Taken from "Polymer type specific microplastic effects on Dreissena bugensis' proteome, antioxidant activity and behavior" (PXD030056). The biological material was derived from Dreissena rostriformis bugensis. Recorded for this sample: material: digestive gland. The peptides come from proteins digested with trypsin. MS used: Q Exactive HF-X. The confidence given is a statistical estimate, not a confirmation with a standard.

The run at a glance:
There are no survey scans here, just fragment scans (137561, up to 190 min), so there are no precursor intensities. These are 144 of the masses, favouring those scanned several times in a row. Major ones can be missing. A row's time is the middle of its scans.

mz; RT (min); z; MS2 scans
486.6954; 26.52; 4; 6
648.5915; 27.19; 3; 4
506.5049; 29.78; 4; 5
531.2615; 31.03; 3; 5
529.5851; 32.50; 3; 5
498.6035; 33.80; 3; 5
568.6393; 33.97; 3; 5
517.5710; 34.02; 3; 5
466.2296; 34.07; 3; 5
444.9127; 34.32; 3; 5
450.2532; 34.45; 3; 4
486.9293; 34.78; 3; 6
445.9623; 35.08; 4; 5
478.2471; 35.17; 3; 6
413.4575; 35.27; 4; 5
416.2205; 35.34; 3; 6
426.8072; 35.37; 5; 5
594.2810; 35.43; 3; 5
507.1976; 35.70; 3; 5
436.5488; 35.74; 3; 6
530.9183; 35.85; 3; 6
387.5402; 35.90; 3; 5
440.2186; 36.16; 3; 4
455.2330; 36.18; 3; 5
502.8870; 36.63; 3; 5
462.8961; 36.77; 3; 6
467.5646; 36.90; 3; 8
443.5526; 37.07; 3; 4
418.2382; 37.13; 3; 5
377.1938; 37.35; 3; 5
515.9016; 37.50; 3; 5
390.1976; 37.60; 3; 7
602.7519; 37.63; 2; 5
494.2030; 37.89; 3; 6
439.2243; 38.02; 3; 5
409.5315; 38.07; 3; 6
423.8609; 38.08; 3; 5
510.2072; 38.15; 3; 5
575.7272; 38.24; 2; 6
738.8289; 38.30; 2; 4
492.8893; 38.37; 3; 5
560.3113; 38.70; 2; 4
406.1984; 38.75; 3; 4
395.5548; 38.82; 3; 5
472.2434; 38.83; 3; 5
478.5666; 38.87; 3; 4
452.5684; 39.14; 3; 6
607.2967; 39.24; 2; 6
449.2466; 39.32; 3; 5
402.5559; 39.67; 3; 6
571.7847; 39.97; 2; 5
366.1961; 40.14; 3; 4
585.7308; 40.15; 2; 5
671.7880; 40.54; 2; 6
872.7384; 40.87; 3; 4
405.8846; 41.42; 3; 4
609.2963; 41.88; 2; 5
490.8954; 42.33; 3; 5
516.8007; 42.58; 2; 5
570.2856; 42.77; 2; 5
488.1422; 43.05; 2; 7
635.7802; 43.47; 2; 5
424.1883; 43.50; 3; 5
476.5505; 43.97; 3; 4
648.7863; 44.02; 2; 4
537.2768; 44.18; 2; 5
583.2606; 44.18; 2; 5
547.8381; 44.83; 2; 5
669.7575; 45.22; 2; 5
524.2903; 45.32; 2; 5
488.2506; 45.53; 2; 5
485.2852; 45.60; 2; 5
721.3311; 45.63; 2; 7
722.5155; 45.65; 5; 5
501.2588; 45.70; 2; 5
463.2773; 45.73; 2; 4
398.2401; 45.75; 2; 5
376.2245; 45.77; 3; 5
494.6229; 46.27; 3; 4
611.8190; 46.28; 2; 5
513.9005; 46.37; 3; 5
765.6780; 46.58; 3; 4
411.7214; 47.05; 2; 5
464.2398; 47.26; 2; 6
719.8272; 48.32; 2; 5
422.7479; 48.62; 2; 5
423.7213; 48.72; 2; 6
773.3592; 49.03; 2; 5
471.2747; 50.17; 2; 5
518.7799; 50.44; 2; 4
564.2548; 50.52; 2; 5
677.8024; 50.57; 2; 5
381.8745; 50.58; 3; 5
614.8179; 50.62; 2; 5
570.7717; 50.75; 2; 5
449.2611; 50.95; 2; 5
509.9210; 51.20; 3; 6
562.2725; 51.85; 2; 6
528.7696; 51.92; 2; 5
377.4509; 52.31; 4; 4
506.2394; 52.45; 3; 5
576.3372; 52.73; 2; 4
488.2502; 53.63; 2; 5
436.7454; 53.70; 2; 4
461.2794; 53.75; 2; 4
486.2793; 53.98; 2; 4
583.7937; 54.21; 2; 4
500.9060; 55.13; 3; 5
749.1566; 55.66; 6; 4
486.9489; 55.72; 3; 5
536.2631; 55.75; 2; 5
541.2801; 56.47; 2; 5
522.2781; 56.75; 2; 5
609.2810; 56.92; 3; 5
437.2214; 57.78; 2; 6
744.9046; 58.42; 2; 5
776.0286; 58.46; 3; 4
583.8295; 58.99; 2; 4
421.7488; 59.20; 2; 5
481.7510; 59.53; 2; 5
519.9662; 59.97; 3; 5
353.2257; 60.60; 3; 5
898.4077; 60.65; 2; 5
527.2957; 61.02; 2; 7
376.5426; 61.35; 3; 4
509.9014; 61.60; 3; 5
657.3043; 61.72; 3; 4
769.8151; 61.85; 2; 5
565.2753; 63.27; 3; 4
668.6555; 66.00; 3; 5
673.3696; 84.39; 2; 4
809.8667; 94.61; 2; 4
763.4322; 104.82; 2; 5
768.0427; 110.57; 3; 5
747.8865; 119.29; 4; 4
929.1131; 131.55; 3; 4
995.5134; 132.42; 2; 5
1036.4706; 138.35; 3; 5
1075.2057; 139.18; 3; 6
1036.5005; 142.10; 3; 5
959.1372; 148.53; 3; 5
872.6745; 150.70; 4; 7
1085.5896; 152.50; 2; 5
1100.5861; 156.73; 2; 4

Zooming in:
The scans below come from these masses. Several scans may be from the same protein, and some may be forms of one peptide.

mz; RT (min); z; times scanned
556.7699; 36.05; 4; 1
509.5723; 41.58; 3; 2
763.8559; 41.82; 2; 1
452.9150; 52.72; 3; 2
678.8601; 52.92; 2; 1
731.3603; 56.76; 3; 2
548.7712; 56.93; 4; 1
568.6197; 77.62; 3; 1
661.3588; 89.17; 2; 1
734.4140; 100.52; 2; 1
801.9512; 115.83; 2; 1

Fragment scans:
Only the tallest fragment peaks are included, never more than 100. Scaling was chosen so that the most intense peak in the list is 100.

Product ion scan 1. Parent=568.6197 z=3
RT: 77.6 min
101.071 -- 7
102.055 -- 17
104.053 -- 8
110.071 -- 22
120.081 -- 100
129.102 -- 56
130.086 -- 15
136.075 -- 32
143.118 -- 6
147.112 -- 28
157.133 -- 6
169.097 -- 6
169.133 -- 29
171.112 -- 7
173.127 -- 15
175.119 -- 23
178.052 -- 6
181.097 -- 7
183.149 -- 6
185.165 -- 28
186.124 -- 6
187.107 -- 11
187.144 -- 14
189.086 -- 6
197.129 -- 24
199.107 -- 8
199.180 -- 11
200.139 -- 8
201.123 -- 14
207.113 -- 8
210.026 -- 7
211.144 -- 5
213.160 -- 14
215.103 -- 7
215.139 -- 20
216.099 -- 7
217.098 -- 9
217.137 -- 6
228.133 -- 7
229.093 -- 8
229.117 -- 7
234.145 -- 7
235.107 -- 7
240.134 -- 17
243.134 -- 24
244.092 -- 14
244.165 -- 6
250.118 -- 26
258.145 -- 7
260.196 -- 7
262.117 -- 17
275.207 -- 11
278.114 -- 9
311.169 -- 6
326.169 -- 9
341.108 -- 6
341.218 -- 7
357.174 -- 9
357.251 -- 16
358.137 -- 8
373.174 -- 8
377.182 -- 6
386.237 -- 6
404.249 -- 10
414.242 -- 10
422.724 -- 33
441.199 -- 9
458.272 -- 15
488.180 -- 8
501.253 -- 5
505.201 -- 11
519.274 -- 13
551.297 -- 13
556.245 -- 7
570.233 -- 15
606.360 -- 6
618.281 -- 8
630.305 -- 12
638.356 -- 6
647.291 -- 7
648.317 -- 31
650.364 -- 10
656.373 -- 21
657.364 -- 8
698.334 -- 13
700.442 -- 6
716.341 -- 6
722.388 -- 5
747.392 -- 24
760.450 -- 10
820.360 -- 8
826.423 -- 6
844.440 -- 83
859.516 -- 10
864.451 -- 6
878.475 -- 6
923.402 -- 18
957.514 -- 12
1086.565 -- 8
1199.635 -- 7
Best hit: FNNELELPVDEEKK - 98%
Explained peaks: imm E 102.06, imm F 120.08, y1-H2O 129.10, y1-NH3 130.09, y1 147.11, y4-H2O^2+ 258.15, b2 262.12, y2 275.21, int. NEL 357.17, int. NNE 358.14, y3-H2O 386.24, y3 404.25, y7^2+ 422.72, int. PVDE 441.20, b4-NH3 488.18, b4 505.20, b5 618.28, y5-H2O 630.31, y5 648.32, int. PVDEEK 698.33, y6 747.39, y7-H2O 826.42, y7 844.44, y8 957.51, y9 1086.57, y10 1199.64

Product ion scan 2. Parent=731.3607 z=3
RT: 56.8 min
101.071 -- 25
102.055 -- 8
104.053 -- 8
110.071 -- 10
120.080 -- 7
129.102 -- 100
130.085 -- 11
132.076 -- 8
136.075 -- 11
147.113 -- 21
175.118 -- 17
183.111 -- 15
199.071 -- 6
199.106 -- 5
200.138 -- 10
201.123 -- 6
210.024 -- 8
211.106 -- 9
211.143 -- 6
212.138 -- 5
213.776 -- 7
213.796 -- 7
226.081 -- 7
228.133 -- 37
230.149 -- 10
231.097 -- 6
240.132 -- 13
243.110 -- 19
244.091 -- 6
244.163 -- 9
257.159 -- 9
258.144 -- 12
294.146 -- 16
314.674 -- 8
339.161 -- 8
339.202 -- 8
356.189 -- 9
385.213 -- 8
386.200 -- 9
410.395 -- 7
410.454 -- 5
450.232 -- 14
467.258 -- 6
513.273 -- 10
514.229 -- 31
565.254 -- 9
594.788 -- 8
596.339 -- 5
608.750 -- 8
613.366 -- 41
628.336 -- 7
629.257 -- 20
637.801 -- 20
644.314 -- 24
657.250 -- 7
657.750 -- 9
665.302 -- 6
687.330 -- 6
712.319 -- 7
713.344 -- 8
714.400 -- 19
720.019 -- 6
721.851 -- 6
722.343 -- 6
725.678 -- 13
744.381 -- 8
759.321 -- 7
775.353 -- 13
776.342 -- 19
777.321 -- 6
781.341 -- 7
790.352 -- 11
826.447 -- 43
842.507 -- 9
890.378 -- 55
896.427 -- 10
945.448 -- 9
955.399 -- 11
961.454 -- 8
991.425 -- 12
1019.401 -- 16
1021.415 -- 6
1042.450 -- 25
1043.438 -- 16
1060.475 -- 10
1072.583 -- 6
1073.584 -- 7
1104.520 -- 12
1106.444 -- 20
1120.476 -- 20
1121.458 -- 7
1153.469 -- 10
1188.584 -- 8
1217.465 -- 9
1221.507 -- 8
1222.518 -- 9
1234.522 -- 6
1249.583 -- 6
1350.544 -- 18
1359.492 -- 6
Best hit: IRNEMMDTETEKTPLQQK - 99%
Explained peaks: imm Q 101.07, imm E 102.06, imm M 104.05, y1-H2O 129.10, y1-NH3 130.09, y1 147.11, y2-H2O 257.16, y2-NH3 258.14, int. PLQ 339.20, y3-H2O 385.21, y3-NH3 386.20, int. PLQQ 467.26, b4 513.27, y5-NH3 596.34, y5 613.37, b5 644.31, y6 714.40, parent-NH3^3+ 725.68, b6 775.35, b13-H2O^2+ 781.34, b13^2+ 790.35, y7 842.51, b7 890.38, y15-NH3^2+ 896.43, b8 991.43, y9 1072.58, y9 13C 1073.58, b9 1120.48, b10 1221.51, b10 13C 1222.52, b11 1350.54

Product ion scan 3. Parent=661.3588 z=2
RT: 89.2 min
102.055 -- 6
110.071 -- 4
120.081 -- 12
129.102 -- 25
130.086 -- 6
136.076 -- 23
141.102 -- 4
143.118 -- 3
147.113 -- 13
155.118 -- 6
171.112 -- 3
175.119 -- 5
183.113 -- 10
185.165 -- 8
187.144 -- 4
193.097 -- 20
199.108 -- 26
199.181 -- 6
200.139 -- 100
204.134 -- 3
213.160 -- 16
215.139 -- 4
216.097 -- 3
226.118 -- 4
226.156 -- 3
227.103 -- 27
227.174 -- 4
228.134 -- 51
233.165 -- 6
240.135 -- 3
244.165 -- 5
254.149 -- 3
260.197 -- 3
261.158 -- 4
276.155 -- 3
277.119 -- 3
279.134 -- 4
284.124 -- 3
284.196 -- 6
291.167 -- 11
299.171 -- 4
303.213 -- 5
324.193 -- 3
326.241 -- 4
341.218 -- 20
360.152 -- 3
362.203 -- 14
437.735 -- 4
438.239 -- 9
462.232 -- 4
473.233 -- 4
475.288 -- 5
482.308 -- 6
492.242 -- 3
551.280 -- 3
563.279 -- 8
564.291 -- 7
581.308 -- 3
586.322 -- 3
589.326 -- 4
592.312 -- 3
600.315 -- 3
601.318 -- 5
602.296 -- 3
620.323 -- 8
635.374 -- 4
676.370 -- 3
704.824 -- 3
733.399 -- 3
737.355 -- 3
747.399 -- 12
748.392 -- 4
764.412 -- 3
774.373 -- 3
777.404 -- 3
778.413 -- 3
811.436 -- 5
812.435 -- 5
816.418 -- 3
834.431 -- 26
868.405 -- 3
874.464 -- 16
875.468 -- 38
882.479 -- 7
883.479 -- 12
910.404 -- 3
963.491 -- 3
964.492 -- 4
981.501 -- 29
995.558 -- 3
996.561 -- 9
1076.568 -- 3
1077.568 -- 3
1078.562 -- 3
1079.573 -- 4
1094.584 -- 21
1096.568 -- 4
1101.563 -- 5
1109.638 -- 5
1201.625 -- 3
Best hit: NILFSGTNIASGK - 99%
Explained peaks: imm F 120.08, y1-H2O 129.10, y1-NH3 130.09, y1 147.11, int. IL-CO 199.18, a2 200.14, y2 204.13, int. TN 216.10, int. IL 227.17, b2 228.13, int. LF-CO 233.17, int. LF 261.16, y3 291.17, int. NIA 299.17, b3-NH3 324.19, b3 341.22, int. SGTN 360.15, y4 362.20, y5 475.29, y6 589.33, y8 747.40, y9-H2O 816.42, y9 834.43, y10-H2O 963.49, y10 981.50, y11-H2O 1076.57, y11-H2O 13C 1077.57, y11-H2O 13C2 1078.56, y11-H2O 13C3 1079.57, y11 1094.58, b11-NH3 1101.56
Apparently also in the isolation window: LVIIANNTPPLR (2+, m/z 660.90): y1 175.12, b2 213.16, b3 326.24, y4 482.31, y7 811.44, y8 882.48, y9 995.56

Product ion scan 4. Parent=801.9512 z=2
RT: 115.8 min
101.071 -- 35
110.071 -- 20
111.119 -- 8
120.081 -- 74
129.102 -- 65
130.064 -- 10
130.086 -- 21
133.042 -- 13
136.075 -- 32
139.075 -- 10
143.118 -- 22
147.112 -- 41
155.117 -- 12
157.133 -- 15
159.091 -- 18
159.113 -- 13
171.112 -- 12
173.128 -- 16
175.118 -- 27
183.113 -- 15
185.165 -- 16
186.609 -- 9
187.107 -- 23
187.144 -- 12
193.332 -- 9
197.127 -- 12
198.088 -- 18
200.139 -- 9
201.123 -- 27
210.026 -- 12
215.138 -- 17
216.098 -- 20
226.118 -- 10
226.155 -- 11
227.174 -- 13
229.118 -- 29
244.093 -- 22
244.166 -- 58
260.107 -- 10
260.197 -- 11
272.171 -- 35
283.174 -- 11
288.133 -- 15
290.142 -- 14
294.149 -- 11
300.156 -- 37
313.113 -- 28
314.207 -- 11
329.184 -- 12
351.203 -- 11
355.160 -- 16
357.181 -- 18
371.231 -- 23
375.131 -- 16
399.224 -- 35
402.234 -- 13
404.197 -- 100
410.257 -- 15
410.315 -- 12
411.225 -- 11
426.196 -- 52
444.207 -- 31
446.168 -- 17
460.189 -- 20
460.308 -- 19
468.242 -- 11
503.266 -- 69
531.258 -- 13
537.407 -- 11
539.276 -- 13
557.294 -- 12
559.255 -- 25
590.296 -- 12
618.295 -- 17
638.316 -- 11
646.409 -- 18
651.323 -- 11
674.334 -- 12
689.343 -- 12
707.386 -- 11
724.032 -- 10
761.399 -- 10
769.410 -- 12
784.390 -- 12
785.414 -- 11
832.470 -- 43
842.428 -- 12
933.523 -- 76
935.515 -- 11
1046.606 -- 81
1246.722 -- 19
Best hit: not identified

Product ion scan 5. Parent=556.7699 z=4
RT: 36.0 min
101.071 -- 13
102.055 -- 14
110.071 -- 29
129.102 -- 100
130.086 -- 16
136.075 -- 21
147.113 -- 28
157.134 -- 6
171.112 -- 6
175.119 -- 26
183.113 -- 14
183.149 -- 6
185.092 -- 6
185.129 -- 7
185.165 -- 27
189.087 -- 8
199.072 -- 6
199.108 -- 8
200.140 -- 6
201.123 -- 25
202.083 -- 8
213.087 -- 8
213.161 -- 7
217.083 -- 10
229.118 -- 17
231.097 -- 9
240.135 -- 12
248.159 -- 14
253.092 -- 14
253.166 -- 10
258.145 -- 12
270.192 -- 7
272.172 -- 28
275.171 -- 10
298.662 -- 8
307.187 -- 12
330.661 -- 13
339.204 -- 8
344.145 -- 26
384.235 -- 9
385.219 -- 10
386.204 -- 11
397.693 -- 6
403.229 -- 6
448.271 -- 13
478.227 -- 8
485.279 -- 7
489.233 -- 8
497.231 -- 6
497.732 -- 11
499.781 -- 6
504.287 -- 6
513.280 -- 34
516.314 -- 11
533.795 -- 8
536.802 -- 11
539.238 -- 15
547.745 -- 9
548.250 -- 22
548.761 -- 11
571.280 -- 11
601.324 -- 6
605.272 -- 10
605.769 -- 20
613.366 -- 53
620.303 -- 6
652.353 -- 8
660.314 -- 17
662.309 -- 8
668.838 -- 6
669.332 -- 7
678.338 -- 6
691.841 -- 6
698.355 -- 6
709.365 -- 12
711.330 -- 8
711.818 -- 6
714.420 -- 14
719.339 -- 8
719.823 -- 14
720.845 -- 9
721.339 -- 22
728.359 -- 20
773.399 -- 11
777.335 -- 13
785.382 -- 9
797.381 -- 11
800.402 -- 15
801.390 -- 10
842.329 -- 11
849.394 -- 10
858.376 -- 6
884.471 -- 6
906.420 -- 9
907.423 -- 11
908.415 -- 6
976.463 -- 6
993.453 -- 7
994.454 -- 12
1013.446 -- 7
Against scan 2, the neutral mass is about 31.99 Da heavier. Shared peaks include that scan's b4, y1 and y5.
Best hit: IRNEM[Oxidation]M[Oxidation]DTETEKTPLQQK - 99%
Explained peaks: imm Q 101.07, imm E 102.06, y1-H2O 129.10, y1-NH3 130.09, y1 147.11, b2-NH3 253.17, y2-NH3 258.15, b2 270.19, y2 275.17, y5^2+ 307.19, b5^2+ 330.66, int. PLQ 339.20, b3 384.24, y3-H2O 385.22, y3-NH3 386.20, y3 403.23, a4 485.28, b4 513.28, y4 516.31, y9^2+ 536.80, y10^2+ 601.32, y5 613.37, b5 660.31, y12^2+ 709.37, y6 714.42, b7-CH4SO 858.38

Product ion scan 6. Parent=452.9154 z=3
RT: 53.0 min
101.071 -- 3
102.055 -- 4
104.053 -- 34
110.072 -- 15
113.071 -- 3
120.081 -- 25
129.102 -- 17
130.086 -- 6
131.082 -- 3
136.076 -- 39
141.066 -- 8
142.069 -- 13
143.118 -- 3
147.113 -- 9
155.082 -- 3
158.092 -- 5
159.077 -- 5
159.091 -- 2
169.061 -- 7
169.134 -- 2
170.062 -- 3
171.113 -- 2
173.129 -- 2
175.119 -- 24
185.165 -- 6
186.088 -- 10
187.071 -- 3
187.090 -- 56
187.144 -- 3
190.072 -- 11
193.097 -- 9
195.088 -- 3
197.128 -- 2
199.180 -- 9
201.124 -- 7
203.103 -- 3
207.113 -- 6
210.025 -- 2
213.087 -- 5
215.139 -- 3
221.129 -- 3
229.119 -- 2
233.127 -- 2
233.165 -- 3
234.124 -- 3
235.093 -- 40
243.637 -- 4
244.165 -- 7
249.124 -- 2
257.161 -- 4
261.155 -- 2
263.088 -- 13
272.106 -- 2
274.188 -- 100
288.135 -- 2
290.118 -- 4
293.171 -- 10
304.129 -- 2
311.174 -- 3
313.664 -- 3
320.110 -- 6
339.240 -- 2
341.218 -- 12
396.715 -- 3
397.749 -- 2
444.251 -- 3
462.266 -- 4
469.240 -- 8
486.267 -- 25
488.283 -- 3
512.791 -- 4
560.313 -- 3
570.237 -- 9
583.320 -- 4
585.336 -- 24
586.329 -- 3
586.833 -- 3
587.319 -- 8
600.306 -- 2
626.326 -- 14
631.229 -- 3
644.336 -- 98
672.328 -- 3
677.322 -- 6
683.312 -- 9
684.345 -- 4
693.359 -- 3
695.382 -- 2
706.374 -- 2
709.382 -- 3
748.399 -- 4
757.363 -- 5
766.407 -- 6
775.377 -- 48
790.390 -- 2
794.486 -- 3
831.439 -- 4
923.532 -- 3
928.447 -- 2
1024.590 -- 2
Best hit: ANFTEVRPTPPK - 90%
Explained peaks: imm E 102.06, imm F 120.08, y1-H2O 129.10, y1-NH3 130.09, y1 147.11, a2 158.09, b2-NH3 169.06, y3^2+ 171.11, b2 186.09, y2 244.17, y5-H2O^2+ 261.16, y3 341.22, y7^2+ 397.75, y8^2+ 462.27, y9^2+ 512.79, y10^2+ 586.33, y10^2+ 13C 586.83, y7 794.49, y8 923.53, y9 1024.59

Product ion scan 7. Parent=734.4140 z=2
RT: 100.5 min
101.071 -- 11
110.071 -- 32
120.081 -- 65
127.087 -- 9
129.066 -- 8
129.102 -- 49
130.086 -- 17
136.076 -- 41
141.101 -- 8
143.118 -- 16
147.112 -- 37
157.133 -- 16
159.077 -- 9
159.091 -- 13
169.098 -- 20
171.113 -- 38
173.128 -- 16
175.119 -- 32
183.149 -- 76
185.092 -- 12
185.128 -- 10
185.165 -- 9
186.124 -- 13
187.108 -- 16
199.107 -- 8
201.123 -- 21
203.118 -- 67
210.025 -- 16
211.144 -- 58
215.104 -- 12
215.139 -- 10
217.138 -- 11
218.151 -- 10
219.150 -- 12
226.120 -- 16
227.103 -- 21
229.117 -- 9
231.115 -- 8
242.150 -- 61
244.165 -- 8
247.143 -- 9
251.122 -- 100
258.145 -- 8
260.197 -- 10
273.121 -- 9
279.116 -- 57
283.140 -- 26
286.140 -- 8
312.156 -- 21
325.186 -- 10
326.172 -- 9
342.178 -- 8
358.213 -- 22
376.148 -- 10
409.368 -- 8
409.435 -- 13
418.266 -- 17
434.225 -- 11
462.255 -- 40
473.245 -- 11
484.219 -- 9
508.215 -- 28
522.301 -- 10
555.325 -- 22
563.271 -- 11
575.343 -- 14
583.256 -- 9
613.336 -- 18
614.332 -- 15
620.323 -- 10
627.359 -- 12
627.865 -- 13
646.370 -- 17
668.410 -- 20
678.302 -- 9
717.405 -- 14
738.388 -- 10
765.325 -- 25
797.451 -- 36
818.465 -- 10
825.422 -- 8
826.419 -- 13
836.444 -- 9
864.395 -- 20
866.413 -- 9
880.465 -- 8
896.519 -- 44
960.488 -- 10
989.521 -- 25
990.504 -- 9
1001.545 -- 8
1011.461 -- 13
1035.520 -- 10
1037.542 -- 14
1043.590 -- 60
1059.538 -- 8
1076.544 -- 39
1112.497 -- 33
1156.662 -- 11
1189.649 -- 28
Best hit: VDPLFVELHTGIK - 99%
Explained peaks: imm H 110.07, imm F 120.08, y1-H2O 129.10, y1-NH3 130.09, y1 147.11, a2 187.11, b2 215.10, y2 260.20, b3 312.16, int. DPL 326.17, int. PLF 358.21, y4 418.27, y9^2+ 522.30, y5 555.33, y6 668.41, y7 797.45, y8 896.52, y9 1043.59, y10 1156.66

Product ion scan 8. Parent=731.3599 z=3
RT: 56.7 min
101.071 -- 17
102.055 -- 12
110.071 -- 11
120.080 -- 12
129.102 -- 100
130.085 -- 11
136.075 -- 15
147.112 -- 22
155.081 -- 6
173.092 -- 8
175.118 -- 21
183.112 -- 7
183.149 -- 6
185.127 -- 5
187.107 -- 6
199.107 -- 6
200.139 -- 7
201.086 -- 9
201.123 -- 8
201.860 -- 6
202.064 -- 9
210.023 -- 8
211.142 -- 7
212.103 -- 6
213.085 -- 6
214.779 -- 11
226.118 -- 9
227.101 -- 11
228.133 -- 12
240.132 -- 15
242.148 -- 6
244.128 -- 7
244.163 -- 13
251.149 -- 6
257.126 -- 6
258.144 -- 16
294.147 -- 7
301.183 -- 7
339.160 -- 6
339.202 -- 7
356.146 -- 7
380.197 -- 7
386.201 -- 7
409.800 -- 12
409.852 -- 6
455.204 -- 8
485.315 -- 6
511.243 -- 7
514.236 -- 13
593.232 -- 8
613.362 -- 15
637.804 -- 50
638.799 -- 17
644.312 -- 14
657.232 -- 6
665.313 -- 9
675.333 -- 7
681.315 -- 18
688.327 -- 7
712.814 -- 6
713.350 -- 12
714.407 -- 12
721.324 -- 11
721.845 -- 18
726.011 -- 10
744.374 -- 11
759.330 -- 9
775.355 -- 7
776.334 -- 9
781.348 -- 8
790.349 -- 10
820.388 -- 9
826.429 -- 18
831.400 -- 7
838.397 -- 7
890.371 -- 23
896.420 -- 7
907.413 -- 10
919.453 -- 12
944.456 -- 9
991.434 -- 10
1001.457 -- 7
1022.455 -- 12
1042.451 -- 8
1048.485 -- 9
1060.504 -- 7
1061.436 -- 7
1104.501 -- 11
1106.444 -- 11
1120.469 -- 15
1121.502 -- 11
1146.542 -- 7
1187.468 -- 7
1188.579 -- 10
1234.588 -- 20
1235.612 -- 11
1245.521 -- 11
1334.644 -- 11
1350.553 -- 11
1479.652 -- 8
The same precursor as scan 2 and at about the same time. Shared peaks include scan 2's b7, b8, b9, b11, b13^2+, y1, y5 and y6.
Best hit: IRNEMMDTETEKTPLQQK - 99%
Explained peaks: imm Q 101.07, imm E 102.06, y1-H2O 129.10, y1-NH3 130.09, y1 147.11, y2-NH3 258.14, y3-NH3 386.20, y5 613.36, b5 644.31, y6 714.41, b6 775.36, b13-H2O^2+ 781.35, b13^2+ 790.35, y14-H2O^2+ 831.40, b7 890.37, b8 991.43, b9 1120.47, b11 1350.55
Apparently also in the isolation window: VSPEEVVKC[Carbamidomethyl]EER (2+, m/z 730.86): y1 175.12, b2 187.11, y4 593.23, y5 721.32, y6 820.39, y7 919.45

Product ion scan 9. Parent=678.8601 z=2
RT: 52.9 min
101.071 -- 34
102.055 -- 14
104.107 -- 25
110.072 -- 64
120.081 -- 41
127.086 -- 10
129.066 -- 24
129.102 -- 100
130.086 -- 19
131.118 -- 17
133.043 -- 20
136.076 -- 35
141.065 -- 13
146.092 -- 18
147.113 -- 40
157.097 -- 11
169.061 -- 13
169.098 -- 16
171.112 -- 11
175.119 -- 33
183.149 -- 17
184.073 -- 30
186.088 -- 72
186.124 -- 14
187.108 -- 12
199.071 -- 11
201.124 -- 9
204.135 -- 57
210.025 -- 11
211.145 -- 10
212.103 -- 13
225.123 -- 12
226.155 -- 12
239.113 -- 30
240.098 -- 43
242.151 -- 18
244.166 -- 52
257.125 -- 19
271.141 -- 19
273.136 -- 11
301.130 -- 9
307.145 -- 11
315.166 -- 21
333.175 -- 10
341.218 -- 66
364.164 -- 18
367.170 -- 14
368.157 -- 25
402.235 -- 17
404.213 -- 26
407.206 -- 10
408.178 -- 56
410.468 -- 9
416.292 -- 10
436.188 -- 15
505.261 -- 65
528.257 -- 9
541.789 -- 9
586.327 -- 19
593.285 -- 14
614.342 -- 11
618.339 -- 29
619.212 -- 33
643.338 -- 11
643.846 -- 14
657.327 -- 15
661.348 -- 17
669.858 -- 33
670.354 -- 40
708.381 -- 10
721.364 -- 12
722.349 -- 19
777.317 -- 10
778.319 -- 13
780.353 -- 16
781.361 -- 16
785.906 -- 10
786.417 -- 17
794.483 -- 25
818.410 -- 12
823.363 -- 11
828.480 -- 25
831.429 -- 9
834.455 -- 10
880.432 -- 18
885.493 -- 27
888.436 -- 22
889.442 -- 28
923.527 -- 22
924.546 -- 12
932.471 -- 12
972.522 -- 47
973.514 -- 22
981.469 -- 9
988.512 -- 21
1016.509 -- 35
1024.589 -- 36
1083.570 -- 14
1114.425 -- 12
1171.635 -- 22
The same neutral mass as scan 6, at another charge and at about the same time. Recurring here: scan 6's b2, y1, y2, y3, y7, y8, y9 and y10^2+.
Best hit: ANFTEVRPTPPK - 90%
Explained peaks: imm E 102.06, imm F 120.08, y1-H2O 129.10, y1-NH3 130.09, y1 147.11, b2-NH3 169.06, b2 186.09, y2-H2O 226.16, y2 244.17, y3 341.22, y10^2+ 586.33, y11^2+ 643.34, parent-H2O^2+ 669.86, parent-NH3^2+ 670.35, y7 794.48, b7 818.41, y8 923.53, b9 1016.51, y9 1024.59, y10 1171.64

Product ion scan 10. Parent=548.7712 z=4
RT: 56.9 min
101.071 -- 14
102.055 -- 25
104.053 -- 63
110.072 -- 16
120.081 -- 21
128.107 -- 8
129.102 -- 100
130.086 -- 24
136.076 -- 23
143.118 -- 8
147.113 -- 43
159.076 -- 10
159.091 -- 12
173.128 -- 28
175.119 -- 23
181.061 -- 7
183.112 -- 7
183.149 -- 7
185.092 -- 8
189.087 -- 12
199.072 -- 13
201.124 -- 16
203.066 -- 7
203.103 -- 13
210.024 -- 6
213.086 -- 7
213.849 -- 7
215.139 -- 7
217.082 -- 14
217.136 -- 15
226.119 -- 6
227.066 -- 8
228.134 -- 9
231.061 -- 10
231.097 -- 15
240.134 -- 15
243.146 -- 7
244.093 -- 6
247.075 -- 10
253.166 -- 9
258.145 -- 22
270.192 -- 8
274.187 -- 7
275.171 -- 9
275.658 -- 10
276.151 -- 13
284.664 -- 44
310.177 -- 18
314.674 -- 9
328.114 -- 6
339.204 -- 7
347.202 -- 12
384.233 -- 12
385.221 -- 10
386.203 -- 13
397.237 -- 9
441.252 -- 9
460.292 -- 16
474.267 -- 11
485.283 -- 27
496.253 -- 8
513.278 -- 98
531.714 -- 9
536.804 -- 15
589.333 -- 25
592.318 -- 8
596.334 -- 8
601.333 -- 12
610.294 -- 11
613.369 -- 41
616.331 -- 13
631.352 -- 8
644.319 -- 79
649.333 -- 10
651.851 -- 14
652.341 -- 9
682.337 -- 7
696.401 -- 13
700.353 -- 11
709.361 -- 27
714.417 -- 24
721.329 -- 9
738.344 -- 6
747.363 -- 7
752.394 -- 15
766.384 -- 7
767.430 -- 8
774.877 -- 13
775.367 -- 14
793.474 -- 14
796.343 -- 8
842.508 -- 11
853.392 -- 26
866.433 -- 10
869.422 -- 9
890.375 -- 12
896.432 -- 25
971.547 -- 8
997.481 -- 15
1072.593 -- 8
Same neutral mass as scan 8, at another charge and at about the same time. Recurring here: that scan's b5, b6, b7, y1, y5 and y6.
Best hit: IRNEMMDTETEKTPLQQK - 99%
Explained peaks: imm Q 101.07, imm E 102.06, imm M 104.05, y1-H2O 129.10, y1-NH3 130.09, y1 147.11, b2-NH3 253.17, y2-NH3 258.15, b2 270.19, y2 275.17, int. PLQ 339.20, b3 384.23, y3-H2O 385.22, y3-NH3 386.20, a4 485.28, b4-NH3 496.25, b4 513.28, y9^2+ 536.80, y10-H2O^2+ 592.32, y5-NH3 596.33, y10^2+ 601.33, y5 613.37, b5 644.32, y11^2+ 651.85, y6-H2O 696.40, y12-H2O^2+ 700.35, y12^2+ 709.36, y6 714.42, a6 747.36, y13-NH3^2+ 766.38, y13^2+ 774.88, b6 775.37, y7 842.51, b7 890.38, y8 971.55, y9 1072.59

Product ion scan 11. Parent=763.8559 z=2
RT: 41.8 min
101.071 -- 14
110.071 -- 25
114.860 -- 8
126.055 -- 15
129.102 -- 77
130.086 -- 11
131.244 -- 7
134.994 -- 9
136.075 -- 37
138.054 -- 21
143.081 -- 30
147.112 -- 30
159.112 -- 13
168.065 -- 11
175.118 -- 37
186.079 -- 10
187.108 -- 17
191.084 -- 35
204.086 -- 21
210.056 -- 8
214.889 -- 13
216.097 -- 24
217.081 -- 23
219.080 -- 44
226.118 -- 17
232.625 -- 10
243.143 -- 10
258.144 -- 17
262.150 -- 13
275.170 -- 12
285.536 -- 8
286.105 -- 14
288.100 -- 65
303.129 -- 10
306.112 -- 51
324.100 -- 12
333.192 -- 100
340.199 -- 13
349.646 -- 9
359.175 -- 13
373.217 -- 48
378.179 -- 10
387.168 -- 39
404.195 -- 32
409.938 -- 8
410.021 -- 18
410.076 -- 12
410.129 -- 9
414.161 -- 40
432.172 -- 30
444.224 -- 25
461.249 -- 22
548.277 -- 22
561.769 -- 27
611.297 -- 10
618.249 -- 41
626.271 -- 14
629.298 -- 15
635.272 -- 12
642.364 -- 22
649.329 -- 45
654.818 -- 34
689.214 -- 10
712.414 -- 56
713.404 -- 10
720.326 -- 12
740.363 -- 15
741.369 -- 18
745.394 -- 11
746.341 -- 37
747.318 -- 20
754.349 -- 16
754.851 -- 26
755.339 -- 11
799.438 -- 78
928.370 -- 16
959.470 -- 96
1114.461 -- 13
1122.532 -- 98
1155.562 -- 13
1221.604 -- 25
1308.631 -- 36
Best hit: SMSVYC[Carbamidomethyl]SPNKPTR - 99%
Explained peaks: imm Y 136.08, int. SV-CO 159.11, y1 175.12, int. SV 187.11, a2 191.08, b2 219.08, int. NK 243.14, b3-H2O 288.10, b3 306.11, int. YC[Carbamidomethyl] 324.10, int. PNK 340.20, y3 373.22, b4-H2O 387.17, y9^2+ 561.77, y10^2+ 611.30, b11^2+ 626.27, y11^2+ 654.82, y6 712.41, parent-H2O^2+ 754.85, parent-NH3^2+ 755.34, y7 799.44, y8 959.47, y9 1122.53, y10 1221.60, y11 1308.63

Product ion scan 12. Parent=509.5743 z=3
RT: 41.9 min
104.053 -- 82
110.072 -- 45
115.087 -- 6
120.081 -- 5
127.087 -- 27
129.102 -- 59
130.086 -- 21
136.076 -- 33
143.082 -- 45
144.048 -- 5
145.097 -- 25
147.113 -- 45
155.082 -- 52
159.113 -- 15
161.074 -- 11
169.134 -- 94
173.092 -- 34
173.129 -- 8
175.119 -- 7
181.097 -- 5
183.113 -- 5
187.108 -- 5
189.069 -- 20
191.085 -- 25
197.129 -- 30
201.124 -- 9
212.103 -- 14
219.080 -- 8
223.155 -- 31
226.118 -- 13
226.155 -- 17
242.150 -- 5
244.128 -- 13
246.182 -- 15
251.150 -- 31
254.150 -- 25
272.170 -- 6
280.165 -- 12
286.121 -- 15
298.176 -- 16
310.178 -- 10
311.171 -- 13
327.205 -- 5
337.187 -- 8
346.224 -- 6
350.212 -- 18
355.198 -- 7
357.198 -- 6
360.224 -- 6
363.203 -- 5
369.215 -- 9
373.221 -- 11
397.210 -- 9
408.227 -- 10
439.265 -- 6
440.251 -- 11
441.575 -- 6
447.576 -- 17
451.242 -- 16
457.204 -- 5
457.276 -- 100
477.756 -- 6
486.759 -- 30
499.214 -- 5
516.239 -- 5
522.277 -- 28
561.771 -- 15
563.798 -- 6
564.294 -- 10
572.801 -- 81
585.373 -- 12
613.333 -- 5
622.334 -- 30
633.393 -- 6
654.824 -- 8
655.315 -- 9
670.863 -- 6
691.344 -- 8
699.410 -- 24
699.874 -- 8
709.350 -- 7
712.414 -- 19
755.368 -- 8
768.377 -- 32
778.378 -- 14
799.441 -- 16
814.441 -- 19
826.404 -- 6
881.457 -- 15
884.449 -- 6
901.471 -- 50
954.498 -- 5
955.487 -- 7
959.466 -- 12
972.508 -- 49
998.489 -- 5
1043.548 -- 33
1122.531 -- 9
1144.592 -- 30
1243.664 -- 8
The same neutral mass as scan 11, in a different charge state and at about the same time. The peaks in common include that scan's y1, y3, y6, y7, y8, y9, y9^2+ and y11^2+.
Best hit: SMSVYC[Carbamidomethyl]SPNKPTR - 90%
Explained peaks: imm M 104.05, imm Y 136.08, y1 175.12, a2 191.09, b2 219.08, y3 373.22, y9^2+ 561.77, y11^2+ 654.82, y6 712.41, y7 799.44, y8 959.47, y9 1122.53
Apparently also in the isolation window: HLLEESYK (2+, m/z 509.76): y1 147.11, b2 251.15, y2 310.18, y3 397.21, b6 709.35, y6 768.38, y7 881.46

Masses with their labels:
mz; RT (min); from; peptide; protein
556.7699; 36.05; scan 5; IRNEM[Oxidation]M[Oxidation]DTETEKTPLQQK; P-type Ca(2+) transporter (A0A9D4N6R8)
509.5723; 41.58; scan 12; SMSVYC[Carbamidomethyl]SPNKPTR; P-type Ca(2+) transporter (A0A9D4N6R8)
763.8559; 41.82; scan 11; SMSVYC[Carbamidomethyl]SPNKPTR; P-type Ca(2+) transporter (A0A9D4N6R8)
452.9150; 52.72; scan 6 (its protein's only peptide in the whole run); ANFTEVRPTPPK; Agenet-like domain-containing protein (A0A9D4G5R4) (rests on one peptide)
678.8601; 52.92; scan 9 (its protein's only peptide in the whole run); ANFTEVRPTPPK; Agenet-like domain-containing protein (A0A9D4G5R4) (rests on one peptide)
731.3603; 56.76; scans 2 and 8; IRNEMMDTETEKTPLQQK; P-type Ca(2+) transporter (A0A9D4N6R8)
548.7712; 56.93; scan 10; IRNEMMDTETEKTPLQQK; P-type Ca(2+) transporter (A0A9D4N6R8)
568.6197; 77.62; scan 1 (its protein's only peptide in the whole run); FNNELELPVDEEKK; Transmembrane protein (A0A9D3Y5B3) (rests on one peptide)
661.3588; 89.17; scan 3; NILFSGTNIASGK; P-type Ca(2+) transporter (A0A9D4N6R8)
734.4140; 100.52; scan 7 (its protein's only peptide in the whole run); VDPLFVELHTGIK; Uncharacterized protein (A0A9D4N4I6) (rests on one peptide)
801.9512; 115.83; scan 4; not assigned; -

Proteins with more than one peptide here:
- Scans 2, 3, 5, 8, 10, 11 and 12: 3 peptides of P-type Ca(2+) transporter (DPMN_011761, A0A9D4N6R8, Dreissena polymorpha). These scans cover residues 133-145, 162-179 and 397-409 of its 903 residues.